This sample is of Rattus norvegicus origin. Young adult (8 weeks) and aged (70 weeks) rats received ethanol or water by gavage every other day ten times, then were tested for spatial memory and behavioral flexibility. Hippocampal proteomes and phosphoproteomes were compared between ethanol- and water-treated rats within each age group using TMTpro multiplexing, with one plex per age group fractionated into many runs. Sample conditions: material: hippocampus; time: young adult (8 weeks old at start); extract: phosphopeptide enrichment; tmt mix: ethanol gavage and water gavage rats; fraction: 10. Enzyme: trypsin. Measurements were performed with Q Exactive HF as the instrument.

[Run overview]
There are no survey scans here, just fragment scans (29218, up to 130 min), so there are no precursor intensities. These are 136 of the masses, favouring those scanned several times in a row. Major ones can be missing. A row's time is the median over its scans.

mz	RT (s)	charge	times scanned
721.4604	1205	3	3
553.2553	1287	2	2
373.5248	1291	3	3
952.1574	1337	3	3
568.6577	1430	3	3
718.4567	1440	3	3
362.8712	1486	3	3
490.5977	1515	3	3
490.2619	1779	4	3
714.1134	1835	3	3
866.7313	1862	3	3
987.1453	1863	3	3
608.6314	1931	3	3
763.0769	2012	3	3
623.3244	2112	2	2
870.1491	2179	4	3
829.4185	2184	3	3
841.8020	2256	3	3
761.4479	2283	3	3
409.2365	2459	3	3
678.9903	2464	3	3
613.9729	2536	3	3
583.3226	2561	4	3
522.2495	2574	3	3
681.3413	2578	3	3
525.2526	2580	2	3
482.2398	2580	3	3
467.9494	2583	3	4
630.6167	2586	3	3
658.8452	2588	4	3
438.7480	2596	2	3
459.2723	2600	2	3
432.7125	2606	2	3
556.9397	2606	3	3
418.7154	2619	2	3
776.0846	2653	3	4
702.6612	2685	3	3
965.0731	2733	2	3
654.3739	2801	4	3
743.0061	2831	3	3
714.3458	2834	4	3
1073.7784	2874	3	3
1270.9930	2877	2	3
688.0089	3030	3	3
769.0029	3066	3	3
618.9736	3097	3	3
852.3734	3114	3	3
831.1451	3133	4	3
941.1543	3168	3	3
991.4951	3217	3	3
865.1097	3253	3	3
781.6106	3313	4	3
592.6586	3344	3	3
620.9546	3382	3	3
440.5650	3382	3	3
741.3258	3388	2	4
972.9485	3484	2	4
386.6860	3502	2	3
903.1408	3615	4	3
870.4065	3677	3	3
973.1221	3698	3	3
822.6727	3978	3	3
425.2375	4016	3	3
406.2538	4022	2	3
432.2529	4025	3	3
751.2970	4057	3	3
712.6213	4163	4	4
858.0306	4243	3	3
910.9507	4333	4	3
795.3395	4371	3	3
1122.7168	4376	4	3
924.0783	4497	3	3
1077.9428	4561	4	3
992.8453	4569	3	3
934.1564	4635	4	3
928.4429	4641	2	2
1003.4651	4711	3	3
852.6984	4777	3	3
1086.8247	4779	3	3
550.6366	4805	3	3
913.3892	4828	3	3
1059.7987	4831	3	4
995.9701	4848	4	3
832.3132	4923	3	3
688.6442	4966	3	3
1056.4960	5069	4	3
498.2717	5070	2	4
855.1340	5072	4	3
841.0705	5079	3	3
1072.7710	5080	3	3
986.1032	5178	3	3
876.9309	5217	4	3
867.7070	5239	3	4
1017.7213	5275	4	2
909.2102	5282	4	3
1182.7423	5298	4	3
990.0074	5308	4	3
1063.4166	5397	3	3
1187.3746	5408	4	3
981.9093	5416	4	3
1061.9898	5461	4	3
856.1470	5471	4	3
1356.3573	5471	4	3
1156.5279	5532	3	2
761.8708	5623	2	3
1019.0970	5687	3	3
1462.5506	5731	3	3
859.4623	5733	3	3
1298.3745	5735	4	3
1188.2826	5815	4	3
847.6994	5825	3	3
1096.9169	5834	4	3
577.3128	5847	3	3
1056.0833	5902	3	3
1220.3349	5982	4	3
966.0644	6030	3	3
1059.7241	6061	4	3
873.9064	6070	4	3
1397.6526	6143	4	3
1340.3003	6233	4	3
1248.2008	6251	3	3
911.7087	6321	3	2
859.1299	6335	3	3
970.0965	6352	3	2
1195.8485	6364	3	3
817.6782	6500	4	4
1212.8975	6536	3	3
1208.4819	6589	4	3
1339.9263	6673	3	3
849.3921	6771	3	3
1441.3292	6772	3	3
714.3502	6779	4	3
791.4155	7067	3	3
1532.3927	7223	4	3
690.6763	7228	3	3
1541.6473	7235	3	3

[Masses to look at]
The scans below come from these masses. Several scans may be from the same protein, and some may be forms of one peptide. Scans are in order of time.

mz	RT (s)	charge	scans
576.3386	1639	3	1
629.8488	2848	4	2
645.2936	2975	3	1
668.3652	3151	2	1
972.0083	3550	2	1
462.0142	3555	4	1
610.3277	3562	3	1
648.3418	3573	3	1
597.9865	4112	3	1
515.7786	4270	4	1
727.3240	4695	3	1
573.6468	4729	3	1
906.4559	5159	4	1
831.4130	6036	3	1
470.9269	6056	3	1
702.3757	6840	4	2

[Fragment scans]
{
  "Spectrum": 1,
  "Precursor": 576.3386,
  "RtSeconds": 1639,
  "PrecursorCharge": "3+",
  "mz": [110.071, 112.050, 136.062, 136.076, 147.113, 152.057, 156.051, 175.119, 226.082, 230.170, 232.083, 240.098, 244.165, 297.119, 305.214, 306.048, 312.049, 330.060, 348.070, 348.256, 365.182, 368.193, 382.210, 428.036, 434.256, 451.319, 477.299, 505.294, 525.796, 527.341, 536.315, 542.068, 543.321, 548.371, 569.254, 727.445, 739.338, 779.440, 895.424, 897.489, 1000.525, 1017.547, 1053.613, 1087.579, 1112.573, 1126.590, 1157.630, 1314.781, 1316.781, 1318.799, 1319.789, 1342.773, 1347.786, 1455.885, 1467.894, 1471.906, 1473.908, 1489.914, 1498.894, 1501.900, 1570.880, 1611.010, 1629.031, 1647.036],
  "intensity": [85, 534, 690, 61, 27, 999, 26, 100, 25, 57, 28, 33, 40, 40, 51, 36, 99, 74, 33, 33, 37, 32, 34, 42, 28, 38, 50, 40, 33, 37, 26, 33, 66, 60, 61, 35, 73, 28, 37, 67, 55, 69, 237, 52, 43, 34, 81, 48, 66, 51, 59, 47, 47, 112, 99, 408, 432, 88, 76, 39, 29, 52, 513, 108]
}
Match: no peptide assigned

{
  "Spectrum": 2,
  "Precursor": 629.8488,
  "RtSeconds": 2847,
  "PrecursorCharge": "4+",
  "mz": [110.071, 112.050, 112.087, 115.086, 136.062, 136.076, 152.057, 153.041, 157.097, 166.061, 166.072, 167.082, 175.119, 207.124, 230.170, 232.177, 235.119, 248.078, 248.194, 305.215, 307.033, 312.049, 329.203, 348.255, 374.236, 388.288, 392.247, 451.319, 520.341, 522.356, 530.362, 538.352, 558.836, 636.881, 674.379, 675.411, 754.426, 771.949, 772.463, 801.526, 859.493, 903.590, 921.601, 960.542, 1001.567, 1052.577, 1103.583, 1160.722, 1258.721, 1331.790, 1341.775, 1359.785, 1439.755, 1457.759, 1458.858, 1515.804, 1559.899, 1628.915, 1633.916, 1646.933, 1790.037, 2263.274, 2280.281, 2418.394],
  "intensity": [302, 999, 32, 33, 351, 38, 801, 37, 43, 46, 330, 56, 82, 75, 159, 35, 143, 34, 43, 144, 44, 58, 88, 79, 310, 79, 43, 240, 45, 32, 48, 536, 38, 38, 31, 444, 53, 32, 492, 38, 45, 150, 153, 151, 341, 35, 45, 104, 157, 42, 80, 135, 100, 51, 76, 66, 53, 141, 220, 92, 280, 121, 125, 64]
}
Match: [+304.2071]-S[+79.9663]PK[+304.2071]PSANSVTSPHSK[+304.2071] (prob. 0.95) or [+304.2071]-SPK[+304.2071]PS[+79.9663]ANSVTSPHSK[+304.2071] (prob. 0.05)
Labelled peaks (first sequence):
110.071 → imm H
305.215 → tag ion
329.203 → y3-H2O++
451.319 → y1
520.341 → y2-H2O
538.352 → y2
636.881 → b7-H3PO4++
675.411 → y3
772.463 → y4
859.493 → y5
903.590 → b3-H3PO4
960.542 → y6
1001.567 → b3
1359.785 → b8-H3PO4
1439.755 → b8-H2O
1457.759 → b8
1458.858 → b9-H3PO4
1515.804 → y12
1559.899 → b10-H3PO4
1646.933 → b11-H3PO4

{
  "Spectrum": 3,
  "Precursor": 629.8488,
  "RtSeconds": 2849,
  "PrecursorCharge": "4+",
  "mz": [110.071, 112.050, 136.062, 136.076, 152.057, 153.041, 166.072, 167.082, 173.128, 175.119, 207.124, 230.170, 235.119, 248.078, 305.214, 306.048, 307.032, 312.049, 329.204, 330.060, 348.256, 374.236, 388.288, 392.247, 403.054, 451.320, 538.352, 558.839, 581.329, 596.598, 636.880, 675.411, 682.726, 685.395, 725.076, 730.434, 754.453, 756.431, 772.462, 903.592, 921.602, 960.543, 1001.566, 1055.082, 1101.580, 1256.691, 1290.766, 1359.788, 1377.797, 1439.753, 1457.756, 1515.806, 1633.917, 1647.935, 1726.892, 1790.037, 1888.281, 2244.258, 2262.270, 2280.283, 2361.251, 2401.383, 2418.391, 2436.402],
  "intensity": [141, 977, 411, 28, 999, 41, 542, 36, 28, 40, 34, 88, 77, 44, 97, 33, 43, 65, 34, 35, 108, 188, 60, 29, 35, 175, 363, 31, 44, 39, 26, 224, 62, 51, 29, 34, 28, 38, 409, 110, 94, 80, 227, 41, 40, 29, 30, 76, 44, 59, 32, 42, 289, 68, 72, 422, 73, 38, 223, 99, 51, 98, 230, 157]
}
The same precursor as scan 2 and at about the same time. The peaks in common include scan 2's b3, b8, y1, y2, y3, y4, y6 and y12.
Match: [+304.2071]-S[+79.9663]PK[+304.2071]PSANSVTSPHSK[+304.2071] (prob. 0.95)
Labelled peaks:
110.071 → imm H
305.214 → tag ion
329.204 → y3-H2O++
451.320 → y1
538.352 → y2
636.880 → b7-H3PO4++
675.411 → y3
754.453 → y4-H2O
772.462 → y4
903.592 → b3-H3PO4
960.543 → y6
1001.566 → b3
1256.691 → b6
1359.788 → b8-H3PO4
1439.753 → b8-H2O
1457.756 → b8
1515.806 → y12
1726.892 → b11-H2O

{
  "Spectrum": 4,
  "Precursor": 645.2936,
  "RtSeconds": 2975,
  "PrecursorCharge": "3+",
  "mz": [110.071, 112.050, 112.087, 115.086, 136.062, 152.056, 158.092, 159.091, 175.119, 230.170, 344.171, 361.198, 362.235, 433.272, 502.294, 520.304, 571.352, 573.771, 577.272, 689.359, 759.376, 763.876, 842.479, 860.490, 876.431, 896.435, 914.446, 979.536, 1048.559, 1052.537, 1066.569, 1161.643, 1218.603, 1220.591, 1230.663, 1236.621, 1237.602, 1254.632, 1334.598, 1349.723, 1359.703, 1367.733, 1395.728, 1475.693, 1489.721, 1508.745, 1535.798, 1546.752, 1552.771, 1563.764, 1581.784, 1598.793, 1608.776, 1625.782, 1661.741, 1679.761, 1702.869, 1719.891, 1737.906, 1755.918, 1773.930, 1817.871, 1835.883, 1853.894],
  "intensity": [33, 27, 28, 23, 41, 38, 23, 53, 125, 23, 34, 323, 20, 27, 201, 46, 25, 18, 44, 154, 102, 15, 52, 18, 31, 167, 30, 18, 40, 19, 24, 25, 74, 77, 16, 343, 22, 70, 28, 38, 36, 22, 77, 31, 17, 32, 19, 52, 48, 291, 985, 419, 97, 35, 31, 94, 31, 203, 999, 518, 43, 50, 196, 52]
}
Match: [+304.2071]-GAS[+79.9663]PSRHS[+79.9663]ISEWR (prob. 0.95)
Labelled peaks:
110.071 → imm H
112.087 → imm R-NH3
158.092 → y1-NH3
159.091 → imm W
175.119 → y1
344.171 → y2-NH3
361.198 → y2
362.235 → b1
433.272 → b2
502.294 → b3-H3PO4
573.771 → b8-H3PO4++
577.272 → y4
759.376 → y6-H3PO4
842.479 → b6-H3PO4
896.435 → y7-H3PO4
979.536 → b7-H3PO4
1052.537 → y8-H3PO4
1236.621 → y10-H3PO4
1334.598 → y10
1475.693 → b11-H3PO4

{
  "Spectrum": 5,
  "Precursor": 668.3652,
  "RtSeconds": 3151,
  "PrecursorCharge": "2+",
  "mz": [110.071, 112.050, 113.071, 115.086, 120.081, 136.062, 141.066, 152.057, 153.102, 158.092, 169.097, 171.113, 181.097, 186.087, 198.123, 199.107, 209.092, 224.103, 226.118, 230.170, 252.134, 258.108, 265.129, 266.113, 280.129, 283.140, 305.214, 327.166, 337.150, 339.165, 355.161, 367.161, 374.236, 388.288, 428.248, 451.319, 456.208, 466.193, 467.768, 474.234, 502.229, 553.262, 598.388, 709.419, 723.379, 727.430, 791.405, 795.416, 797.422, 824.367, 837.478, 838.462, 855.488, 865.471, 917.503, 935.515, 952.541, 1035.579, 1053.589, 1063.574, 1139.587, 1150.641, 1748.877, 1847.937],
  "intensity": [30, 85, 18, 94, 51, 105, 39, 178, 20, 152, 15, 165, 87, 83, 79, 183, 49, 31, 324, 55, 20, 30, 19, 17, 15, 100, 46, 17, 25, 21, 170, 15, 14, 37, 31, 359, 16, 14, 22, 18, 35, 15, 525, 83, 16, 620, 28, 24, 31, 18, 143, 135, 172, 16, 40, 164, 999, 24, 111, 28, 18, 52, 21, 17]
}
Match: NAPTPQEFK[+304.2071] (prob. 0.99)
Labelled peaks:
120.081 → imm F
158.092 → a2
169.097 → internal-AP
171.113 → internal-PT-CO
181.097 → internal-PT-H2O
186.087 → b2
198.123 → internal-PQ-CO
199.107 → internal-PT
226.118 → internal-PQ
258.108 → internal-QE
265.129 → b3-H2O
266.113 → b3-NH3
283.140 → b3
305.214 → tag ion
327.166 → internal-TPQ
337.150 → internal-PQE-H2O
355.161 → internal-PQE
367.161 → b4-NH3
428.248 → y4++
451.319 → y1
456.208 → internal-TPQE
467.768 → y5-H2O++
502.229 → internal-PQEF
553.262 → internal-PTPQE
598.388 → y2
709.419 → y3-H2O
727.430 → y3
837.478 → y4-H2O
838.462 → y4-NH3
855.488 → y4
935.515 → y5-NH3
952.541 → y5
1035.579 → y6-H2O
1053.589 → y6
1150.641 → y7

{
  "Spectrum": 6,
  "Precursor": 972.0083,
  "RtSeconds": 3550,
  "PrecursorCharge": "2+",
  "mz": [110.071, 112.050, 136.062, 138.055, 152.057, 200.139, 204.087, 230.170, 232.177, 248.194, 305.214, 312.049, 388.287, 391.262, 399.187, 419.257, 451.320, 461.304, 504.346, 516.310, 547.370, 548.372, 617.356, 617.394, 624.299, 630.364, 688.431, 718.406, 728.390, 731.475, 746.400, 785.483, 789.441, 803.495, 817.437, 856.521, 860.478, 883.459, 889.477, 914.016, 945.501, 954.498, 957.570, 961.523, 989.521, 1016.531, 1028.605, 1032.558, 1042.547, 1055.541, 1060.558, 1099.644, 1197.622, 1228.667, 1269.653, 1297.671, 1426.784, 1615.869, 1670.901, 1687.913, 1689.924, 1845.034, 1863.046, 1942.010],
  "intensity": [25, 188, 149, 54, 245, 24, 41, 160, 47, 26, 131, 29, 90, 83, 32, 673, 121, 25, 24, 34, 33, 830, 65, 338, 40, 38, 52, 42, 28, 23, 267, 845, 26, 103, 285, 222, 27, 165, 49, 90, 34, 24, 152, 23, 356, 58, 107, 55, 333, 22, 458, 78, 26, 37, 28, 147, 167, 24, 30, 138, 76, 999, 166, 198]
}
Match: [+304.2071]-NPTEAATAPAS[+79.9663]PK[+304.2071] (prob. 0.99)
Labelled peaks:
305.214 → tag ion
391.262 → a1
399.187 → internal-PTEA
419.257 → b1
451.320 → y1
516.310 → b2
548.372 → y2
617.356 → b3
617.394 → y3-H3PO4
688.431 → y4-H3PO4
718.406 → a4
728.390 → b4-H2O
746.400 → b4
785.483 → y5-H3PO4
789.441 → a5
817.437 → b5
856.521 → y6-H3PO4
883.459 → y5
954.498 → y6
957.570 → y7-H3PO4
961.523 → a7
989.521 → b7
1028.605 → y8-H3PO4
1032.558 → a8
1042.547 → b8-H2O
1055.541 → y7
1060.558 → b8
1099.644 → y9-H3PO4
1197.622 → y9
1297.671 → b11-H3PO4
1426.784 → y12-H3PO4

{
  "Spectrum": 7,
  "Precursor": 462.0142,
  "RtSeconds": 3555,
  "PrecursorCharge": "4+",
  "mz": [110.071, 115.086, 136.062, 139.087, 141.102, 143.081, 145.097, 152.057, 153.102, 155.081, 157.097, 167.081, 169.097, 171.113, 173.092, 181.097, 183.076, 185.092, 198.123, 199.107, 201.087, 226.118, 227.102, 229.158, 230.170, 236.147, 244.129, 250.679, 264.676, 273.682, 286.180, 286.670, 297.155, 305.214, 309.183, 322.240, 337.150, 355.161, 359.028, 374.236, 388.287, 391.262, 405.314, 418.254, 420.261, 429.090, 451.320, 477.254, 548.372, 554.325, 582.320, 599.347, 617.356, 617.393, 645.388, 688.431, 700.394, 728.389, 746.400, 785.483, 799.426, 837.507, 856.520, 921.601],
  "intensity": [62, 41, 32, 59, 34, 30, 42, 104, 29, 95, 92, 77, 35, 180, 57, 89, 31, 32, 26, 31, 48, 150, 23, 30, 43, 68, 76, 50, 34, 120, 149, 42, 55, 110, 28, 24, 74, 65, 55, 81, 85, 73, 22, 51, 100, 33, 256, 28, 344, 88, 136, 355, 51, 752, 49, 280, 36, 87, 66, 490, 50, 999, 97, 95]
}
Compared with scan 6, this peptide measures about 97.97 Da lighter. The peaks in common include that scan's b3, b4, y1 and y2. Moved by the same mass: that scan's y5 to 785.483, y6 to 856.520.
Match: [+304.2071]-NPTEAATAPAS[-18.0106]PK[+304.2071] (prob. 0.90)
Labelled peaks:
115.086 → internal-AA-CO
139.087 → internal-S[-18.0106]P-CO
141.102 → internal-AP-CO
143.081 → internal-AA
145.097 → internal-AT-CO
155.081 → internal-AT-H2O
167.081 → internal-S[-18.0106]P
169.097 → internal-AP
171.113 → internal-PT-CO
173.092 → internal-AT
181.097 → internal-PT-H2O
183.076 → internal-EA-H2O
199.107 → internal-PT
201.087 → internal-EA
226.118 → internal-AAT-H2O
244.129 → internal-AAT
305.214 → tag ion
391.262 → a1
451.320 → y1
548.372 → y2
599.347 → b3-H2O
617.356 → b3
617.393 → y3
688.431 → y4
728.389 → b4-H2O
746.400 → b4
785.483 → y5
799.426 → b5-H2O
856.520 → y6

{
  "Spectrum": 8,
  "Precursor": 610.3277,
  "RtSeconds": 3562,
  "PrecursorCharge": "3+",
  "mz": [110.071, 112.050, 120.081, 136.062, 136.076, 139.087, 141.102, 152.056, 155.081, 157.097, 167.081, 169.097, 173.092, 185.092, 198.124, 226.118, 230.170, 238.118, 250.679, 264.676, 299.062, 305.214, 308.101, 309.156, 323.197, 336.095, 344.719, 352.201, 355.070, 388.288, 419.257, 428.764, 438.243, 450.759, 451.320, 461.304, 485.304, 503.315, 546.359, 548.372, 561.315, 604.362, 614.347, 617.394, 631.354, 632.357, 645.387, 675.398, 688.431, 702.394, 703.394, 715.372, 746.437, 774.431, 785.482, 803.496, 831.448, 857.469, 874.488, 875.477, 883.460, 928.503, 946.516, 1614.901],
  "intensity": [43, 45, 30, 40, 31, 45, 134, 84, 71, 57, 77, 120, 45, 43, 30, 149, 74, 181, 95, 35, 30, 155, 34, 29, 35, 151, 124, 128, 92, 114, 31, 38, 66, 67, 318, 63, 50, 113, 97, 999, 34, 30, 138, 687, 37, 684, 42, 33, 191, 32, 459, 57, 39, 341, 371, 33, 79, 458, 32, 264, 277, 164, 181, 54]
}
Relative to scan 6, this peptide measures about 114.04 Da lighter. The peaks in common include that scan's y1, y2 and y5. Shifted by that mass: that scan's b3 to 503.315 (b2 here), b4 to 632.357 (b3 here), b5 to 703.394 (b4 here), b7 to 875.477 (b6 here), b8 to 946.516 (b7 here).
Match: [+304.2071]-PTEAATAPAS[+79.9663]PK[+304.2071] (prob. 0.99)
Labelled peaks:
141.102 → internal-AP-CO
155.081 → internal-AT-H2O
169.097 → internal-AP
173.092 → internal-AT
305.214 → tag ion
336.095 → internal-PAS[+79.9663]
344.719 → y4-H3PO4++
428.764 → y6-H3PO4++
451.320 → y1
485.304 → b2-H2O
503.315 → b2
548.372 → y2
604.362 → a3
614.347 → b3-H2O
617.394 → y3-H3PO4
632.357 → b3
675.398 → a4
688.431 → y4-H3PO4
703.394 → b4
715.372 → y3
746.437 → a5
774.431 → b5
785.482 → y5-H3PO4
857.469 → b6-H2O
875.477 → b6
883.460 → y5
928.503 → b7-H2O
946.516 → b7

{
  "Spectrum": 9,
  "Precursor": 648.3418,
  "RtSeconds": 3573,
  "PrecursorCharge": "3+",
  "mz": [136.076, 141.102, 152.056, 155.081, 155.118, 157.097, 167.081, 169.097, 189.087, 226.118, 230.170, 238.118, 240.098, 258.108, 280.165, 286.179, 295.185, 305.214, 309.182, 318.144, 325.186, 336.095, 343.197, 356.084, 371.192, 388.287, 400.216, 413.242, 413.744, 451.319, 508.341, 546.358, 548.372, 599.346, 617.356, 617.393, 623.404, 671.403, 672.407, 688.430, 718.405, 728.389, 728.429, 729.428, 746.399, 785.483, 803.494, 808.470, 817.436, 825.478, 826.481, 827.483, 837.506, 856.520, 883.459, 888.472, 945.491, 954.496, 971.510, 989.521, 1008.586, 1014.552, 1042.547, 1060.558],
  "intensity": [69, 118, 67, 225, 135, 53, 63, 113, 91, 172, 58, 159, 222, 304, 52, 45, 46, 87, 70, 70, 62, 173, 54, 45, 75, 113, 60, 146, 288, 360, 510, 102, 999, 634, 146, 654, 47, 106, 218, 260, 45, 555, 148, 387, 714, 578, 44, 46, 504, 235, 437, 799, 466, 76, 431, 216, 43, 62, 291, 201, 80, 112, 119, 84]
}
The same neutral mass as scan 6, in a different charge state and at about the same time. Recurring here: that scan's b4, b5, b7, b8, y1, y2, y5 and y6.
Match: [+304.2071]-NPTEAATAPAS[+79.9663]PK[+304.2071] (prob. 0.99)
Labelled peaks:
141.102 → internal-AP-CO
169.097 → internal-AP
305.214 → tag ion
336.095 → internal-PAS[+79.9663]
451.319 → y1
548.372 → y2
599.346 → b3-H2O
617.356 → b3
617.393 → y3-H3PO4
688.430 → y4-H3PO4
718.405 → a4
728.389 → b4-H2O
746.399 → b4
785.483 → y5-H3PO4
817.436 → b5
856.520 → y6-H3PO4
883.459 → y5
888.472 → b6
954.496 → y6
971.510 → b7-H2O
989.521 → b7
1042.547 → b8-H2O
1060.558 → b8

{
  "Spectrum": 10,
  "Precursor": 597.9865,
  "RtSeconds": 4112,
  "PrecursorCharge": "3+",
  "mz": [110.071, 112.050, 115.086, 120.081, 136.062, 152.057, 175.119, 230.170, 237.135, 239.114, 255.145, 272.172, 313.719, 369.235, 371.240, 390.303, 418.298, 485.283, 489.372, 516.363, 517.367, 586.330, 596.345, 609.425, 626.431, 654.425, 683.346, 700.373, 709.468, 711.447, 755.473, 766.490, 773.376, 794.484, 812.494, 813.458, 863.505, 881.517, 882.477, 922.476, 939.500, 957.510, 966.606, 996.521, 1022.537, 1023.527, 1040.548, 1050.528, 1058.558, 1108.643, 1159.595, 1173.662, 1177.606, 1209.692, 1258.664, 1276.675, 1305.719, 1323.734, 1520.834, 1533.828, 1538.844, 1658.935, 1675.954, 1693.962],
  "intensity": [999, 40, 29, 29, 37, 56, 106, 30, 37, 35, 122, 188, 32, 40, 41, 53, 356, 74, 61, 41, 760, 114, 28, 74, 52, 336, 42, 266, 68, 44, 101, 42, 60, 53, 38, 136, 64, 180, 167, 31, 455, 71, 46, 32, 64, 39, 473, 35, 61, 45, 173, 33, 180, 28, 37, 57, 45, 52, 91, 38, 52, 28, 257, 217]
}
Match: [+304.2071]-LVHTGS[+79.9663]LNTNVPR (prob. 0.99)
Labelled peaks:
110.071 → imm H
175.119 → y1
237.135 → internal-VH
239.114 → internal-HT
255.145 → y2-NH3
272.172 → y2
369.235 → b4-H2O++
371.240 → y3
390.303 → a1
418.298 → b1
485.283 → y4
489.372 → a2
517.367 → b2
586.330 → y5
626.431 → a3
654.425 → b3
683.346 → y6-NH3
700.373 → y6
755.473 → b4
794.484 → b5-H2O
812.494 → b5
813.458 → y7
881.517 → b6-H3PO4
882.477 → y8-H3PO4
939.500 → y9-H3PO4
1040.548 → y10-H3PO4
1108.643 → b8-H3PO4
1177.606 → y11-H3PO4
1209.692 → b9-H3PO4
1276.675 → y12-H3PO4
1323.734 → b10-H3PO4

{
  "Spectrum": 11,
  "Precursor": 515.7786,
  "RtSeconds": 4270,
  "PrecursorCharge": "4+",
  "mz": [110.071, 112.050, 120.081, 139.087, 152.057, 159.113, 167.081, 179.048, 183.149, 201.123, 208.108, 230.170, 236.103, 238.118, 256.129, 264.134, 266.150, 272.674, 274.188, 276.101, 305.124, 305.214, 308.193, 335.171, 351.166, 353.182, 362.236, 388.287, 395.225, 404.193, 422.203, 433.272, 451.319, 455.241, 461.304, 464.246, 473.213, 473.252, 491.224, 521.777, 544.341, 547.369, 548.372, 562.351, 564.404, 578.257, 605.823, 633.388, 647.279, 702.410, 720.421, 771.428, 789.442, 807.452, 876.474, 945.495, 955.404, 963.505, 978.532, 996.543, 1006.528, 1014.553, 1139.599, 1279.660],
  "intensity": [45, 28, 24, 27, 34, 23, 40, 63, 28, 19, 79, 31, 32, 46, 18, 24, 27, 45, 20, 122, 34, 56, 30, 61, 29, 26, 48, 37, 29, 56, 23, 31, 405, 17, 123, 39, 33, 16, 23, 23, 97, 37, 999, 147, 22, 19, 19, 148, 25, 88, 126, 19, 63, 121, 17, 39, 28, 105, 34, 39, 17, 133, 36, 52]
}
Match: [+304.2071]-GVTASSSS[+79.9663]PPASVPK[+304.2071] (prob. 0.65) or [+304.2071]-GVTASSSSPPAS[+79.9663]VPK[+304.2071] (prob. 0.15) or [+304.2071]-GVTASSS[+79.9663]SPPASVPK[+304.2071] (prob. 0.10)
Labelled peaks (first sequence):
201.123 → internal-VT
238.118 → internal-PAS-H2O
256.129 → internal-PAS
266.150 → internal-PPA
305.214 → tag ion
353.182 → internal-PPAS
362.236 → b1
451.319 → y1
461.304 → b2
544.341 → b3-H2O
548.372 → y2
562.351 → b3
633.388 → b4
702.410 → b5-H2O
720.421 → b5
789.442 → b6-H2O
807.452 → b6
876.474 → b7-H2O
963.505 → b8-H3PO4

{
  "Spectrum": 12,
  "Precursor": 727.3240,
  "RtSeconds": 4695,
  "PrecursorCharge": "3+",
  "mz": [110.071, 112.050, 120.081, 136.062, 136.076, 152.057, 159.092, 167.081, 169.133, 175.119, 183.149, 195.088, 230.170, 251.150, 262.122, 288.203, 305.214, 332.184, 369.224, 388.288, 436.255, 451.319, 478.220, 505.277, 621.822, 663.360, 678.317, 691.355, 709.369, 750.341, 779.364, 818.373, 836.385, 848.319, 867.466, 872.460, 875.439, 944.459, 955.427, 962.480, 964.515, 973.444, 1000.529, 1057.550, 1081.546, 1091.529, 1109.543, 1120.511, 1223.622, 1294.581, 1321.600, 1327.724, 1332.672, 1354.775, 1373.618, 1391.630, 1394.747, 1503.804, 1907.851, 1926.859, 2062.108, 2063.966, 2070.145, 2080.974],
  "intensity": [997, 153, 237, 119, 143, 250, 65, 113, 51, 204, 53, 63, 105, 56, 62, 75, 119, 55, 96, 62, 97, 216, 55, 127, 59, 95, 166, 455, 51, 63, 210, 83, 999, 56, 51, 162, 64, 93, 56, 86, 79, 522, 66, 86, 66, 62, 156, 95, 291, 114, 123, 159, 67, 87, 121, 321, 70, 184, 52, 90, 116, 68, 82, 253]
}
Match: [+304.2071]-MS[+79.9663]WPSSFHGTGTGGGSSR (prob. 0.90)
Labelled peaks:
110.071 → imm H
120.081 → imm F
159.092 → imm W
175.119 → y1
195.088 → internal-HG
305.214 → tag ion
436.255 → b1
478.220 → y11-H2O++
505.277 → b2-H3PO4
678.317 → y8
691.355 → b3-H3PO4
779.364 → y9
818.373 → y10-H2O
836.385 → y10
875.439 → b5-H3PO4
955.427 → y11-H2O
962.480 → b6-H3PO4
973.444 → y11
1109.543 → b7-H3PO4
1120.511 → y12
1294.581 → y14
1373.618 → y15-H2O
1391.630 → y15
1907.851 → b17-H3PO4

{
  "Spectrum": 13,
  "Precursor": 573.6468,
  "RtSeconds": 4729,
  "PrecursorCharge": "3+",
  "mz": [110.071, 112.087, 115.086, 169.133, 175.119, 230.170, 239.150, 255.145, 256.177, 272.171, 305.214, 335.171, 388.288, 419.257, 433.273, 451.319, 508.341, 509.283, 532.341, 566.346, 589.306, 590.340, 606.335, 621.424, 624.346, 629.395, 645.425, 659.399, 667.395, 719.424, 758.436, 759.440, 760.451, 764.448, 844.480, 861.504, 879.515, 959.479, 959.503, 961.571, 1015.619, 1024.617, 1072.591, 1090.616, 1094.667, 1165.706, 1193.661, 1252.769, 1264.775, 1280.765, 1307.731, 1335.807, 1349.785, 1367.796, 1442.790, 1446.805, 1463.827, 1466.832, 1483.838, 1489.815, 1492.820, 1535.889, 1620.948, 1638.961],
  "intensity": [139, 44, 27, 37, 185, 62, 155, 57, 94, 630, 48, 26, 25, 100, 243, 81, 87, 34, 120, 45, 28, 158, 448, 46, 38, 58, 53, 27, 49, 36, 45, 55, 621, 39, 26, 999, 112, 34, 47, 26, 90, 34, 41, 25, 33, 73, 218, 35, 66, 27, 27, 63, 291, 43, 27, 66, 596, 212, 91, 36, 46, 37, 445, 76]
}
Match: [+304.2071]-NILDVRPPAS[+79.9663]PR (prob. 0.99)
Labelled peaks:
112.087 → imm R-NH3
175.119 → y1
255.145 → y2-NH3
256.177 → internal-VR
272.171 → y2
305.214 → tag ion
419.257 → b1
509.283 → y5-H3PO4
532.341 → b2
606.335 → y6-H3PO4
645.425 → b3
760.451 → b4
861.504 → y8-H3PO4
959.479 → y8
1015.619 → b6
1094.667 → b7-H2O
1252.769 → a9
1280.765 → b9
1349.785 → b10-H3PO4

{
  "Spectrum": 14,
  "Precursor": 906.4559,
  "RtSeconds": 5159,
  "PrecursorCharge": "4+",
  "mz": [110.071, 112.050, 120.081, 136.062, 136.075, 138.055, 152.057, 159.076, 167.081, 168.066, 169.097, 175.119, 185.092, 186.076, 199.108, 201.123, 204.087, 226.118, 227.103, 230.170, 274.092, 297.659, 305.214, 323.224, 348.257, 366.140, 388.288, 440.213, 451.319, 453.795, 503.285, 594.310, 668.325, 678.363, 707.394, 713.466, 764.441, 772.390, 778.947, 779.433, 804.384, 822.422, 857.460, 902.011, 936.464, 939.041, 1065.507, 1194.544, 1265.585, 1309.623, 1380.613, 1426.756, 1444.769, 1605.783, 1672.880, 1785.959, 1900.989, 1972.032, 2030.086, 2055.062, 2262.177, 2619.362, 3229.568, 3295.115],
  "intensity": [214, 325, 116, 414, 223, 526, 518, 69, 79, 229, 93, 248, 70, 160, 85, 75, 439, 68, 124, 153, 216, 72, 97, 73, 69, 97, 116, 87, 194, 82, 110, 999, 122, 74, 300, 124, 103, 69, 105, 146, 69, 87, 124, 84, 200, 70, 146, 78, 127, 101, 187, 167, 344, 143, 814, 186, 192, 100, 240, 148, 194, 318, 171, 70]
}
Match: [+304.2071]-K[+304.2071]ST[+79.9663]PPSSAIDIDATGLDAEENDIPANHR (prob. 0.75) or [+304.2071]-K[+304.2071]S[+79.9663]TPPSSAIDIDATGLDAEENDIPANHR (prob. 0.25)
Labelled peaks (first sequence):
110.071 → imm H
159.076 → internal-SA
167.081 → internal-PS-H2O
169.097 → internal-PA
175.119 → y1
185.092 → internal-PS
297.659 → y5++
305.214 → tag ion
440.213 → internal-NDIP
503.285 → b3++
594.310 → y5
678.363 → b7-H2O++
707.394 → y6
779.433 → b9++
822.422 → y7
902.011 → b12-H3PO4++
936.464 → y8
1065.507 → y9
1194.544 → y10
1265.585 → y11
1309.623 → y25++
1380.613 → y12
1426.756 → b8-H2O
1444.769 → b8
1672.880 → b10
1785.959 → b11
1900.989 → b12
1972.032 → b13
2055.062 → b14-H2O

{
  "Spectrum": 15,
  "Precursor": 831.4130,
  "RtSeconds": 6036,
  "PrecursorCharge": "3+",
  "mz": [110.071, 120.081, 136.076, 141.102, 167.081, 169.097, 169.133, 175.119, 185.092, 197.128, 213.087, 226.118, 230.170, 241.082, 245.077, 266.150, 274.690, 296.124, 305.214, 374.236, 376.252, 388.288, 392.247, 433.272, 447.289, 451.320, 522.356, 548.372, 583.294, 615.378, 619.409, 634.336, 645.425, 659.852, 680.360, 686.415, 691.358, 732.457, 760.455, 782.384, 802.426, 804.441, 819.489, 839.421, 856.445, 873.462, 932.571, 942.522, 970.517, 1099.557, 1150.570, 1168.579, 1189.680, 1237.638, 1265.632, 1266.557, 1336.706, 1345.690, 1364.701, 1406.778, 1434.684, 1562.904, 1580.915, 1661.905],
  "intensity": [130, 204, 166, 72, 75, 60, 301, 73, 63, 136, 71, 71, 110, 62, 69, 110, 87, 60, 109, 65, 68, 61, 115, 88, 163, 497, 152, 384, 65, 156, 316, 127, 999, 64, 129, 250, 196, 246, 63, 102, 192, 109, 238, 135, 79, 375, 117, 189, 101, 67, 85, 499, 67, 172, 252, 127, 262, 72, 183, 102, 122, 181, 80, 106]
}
Match: [+304.2071]-SPSDLS[+79.9663]PES[+79.9663]PVLSSPPK[+304.2071] (prob. 0.99)
Labelled peaks:
274.690 → y2++
305.214 → tag ion
392.247 → b1
451.320 → y1
548.372 → y2
645.425 → y3
691.358 → b4
732.457 → y4
804.441 → b5
819.489 → y5
873.462 → b6-H3PO4
932.571 → y6
970.517 → b7-H3PO4
1099.557 → b8-H3PO4
1266.557 → b9-H3PO4

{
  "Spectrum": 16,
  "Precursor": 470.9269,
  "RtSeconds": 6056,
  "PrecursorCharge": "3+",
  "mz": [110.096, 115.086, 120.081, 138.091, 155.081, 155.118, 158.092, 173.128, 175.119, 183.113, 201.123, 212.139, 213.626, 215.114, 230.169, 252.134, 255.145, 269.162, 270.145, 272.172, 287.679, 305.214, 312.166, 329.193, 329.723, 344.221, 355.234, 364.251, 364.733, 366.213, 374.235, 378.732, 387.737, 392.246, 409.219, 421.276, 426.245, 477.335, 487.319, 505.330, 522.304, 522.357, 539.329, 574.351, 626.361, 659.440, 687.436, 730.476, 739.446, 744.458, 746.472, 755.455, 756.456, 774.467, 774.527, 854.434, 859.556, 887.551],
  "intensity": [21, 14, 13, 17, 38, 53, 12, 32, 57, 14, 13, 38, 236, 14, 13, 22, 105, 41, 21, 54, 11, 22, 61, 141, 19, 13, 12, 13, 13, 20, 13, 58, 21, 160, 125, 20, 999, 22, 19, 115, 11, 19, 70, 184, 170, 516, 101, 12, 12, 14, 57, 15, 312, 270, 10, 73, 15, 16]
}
Match: [+304.2071]-SLS[+79.9663]LSLPGPR (prob. 0.99)
Labelled peaks:
155.081 → internal-PG
158.092 → y1-NH3
173.128 → internal-LS-CO
175.119 → y1
183.113 → internal-LS-H2O
201.123 → internal-LS
213.626 → y4++
252.134 → internal-PGP
255.145 → y2-NH3
272.172 → y2
305.214 → tag ion
312.166 → y3-NH3
329.193 → y3
364.251 → a1
392.246 → b1
409.219 → y4-NH3
426.245 → y4
477.335 → a2
487.319 → b2-H2O
505.330 → b2
522.304 → y5-NH3
539.329 → y5
574.351 → b3-H3PO4
626.361 → y6
687.436 → b4-H3PO4
739.446 → y7
774.467 → b5-H3PO4
854.434 → b5-H2O
887.551 → b6-H3PO4

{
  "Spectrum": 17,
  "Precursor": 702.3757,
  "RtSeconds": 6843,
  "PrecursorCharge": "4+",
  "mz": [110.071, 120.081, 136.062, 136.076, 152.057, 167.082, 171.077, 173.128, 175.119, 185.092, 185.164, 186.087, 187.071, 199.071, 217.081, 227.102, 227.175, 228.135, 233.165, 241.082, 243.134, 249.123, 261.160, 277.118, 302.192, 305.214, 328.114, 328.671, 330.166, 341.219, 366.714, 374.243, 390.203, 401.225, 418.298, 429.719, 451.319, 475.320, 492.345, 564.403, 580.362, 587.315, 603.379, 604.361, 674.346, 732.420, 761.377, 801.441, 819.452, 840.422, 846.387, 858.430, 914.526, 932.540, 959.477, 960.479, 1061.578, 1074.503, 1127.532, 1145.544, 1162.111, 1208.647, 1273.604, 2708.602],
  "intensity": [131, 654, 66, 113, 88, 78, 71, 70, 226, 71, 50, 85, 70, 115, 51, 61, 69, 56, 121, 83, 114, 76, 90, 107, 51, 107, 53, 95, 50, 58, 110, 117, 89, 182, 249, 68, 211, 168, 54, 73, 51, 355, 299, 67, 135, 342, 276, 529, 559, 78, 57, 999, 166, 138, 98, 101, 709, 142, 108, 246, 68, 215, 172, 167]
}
Match: [+304.2071]-IGQESLEFILVQADTPSSPSIDR (prob. 0.99)
Labelled peaks:
120.081 → imm F
167.082 → internal-PS-H2O
175.119 → y1
185.092 → internal-PS
186.087 → internal-GQ
187.071 → internal-AD
199.071 → internal-ES-H2O
217.081 → internal-ES
227.175 → internal-IL
228.135 → internal-VQ
233.165 → internal-FI-CO
243.134 → internal-LE
249.123 → internal-EF-CO
261.160 → internal-FI
277.118 → internal-EF
305.214 → tag ion
328.671 → y6-H2O++
330.166 → internal-ESL
341.219 → internal-LVQ
374.243 → internal-FIL
390.203 → internal-LEF
418.298 → b1
429.719 → y8++
475.320 → b2
587.315 → y5
603.379 → b3
674.346 → y6
732.420 → b4
761.377 → y7
801.441 → b5-H2O
819.452 → b5
840.422 → y8-H2O
858.430 → y8
914.526 → b6-H2O
932.540 → b6
959.477 → y9
960.479 → y9 M+1
1061.578 → b7
1074.503 → y10
1127.532 → y11-H2O
1145.544 → y11
1208.647 → b8
1273.604 → y12

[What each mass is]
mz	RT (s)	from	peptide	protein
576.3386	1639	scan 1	unlabelled	-
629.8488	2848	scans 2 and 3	[+304.2071]-S[+79.9663]PK[+304.2071]PSANSVTSPHSK[+304.2071]	Cacnb2
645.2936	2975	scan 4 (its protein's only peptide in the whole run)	[+304.2071]-GAS[+79.9663]PSRHS[+79.9663]ISEWR	Pitpnm2 (rests on one peptide)
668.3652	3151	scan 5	NAPTPQEFK[+304.2071]	Ncam1
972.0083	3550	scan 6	[+304.2071]-NPTEAATAPAS[+79.9663]PK[+304.2071]	Ncam1
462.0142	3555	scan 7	[+304.2071]-NPTEAATAPAS[-18.0106]PK[+304.2071]	Ncam1
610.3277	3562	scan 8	[+304.2071]-PTEAATAPAS[+79.9663]PK[+304.2071]	Ncam1
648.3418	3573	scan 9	[+304.2071]-NPTEAATAPAS[+79.9663]PK[+304.2071]	Ncam1
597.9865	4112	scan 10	[+304.2071]-LVHTGS[+79.9663]LNTNVPR	Pde4a
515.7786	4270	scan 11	[+304.2071]-GVTASSSS[+79.9663]PPASVPK[+304.2071] (site uncertain)	Ncam1
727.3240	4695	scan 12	[+304.2071]-MS[+79.9663]WPSSFHGTGTGGGSSR	Pde4a
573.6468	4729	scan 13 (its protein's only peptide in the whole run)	[+304.2071]-NILDVRPPAS[+79.9663]PR	Coro6 (rests on one peptide)
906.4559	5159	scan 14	[+304.2071]-K[+304.2071]ST[+79.9663]PPSSAIDIDATGLDAEENDIPANHR (site uncertain)	Cacnb2
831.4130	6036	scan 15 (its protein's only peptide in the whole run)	[+304.2071]-SPSDLS[+79.9663]PES[+79.9663]PVLSSPPK[+304.2071]	Stmn3 (rests on one peptide)
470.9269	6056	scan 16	[+304.2071]-SLS[+79.9663]LSLPGPR	Pde4a
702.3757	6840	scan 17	[+304.2071]-IGQESLEFILVQADTPSSPSIDR	Ncam1

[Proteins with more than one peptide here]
- Scans 2, 3 and 14: 2 peptides of Voltage-dependent L-type calcium channel subunit beta-2 (Cacnb2, Q8VGC3). These scans cover residues 213-255 of its 655 residues.
- Scans 5, 6, 7, 8, 9, 11 and 17: 5 peptides of Neural cell adhesion molecule 1 (Ncam1, A0A8I6ACD2). These scans cover residues 122-130, 486-508, 880-894 and 996-1008 of its 1119 residues.
- Scans 10, 12 and 16: 3 peptides of 3',5'-cyclic-AMP phosphodiesterase 4A (Pde4a, P54748). These scans cover residues 11-20, 84-101 and 328-340 of its 844 residues.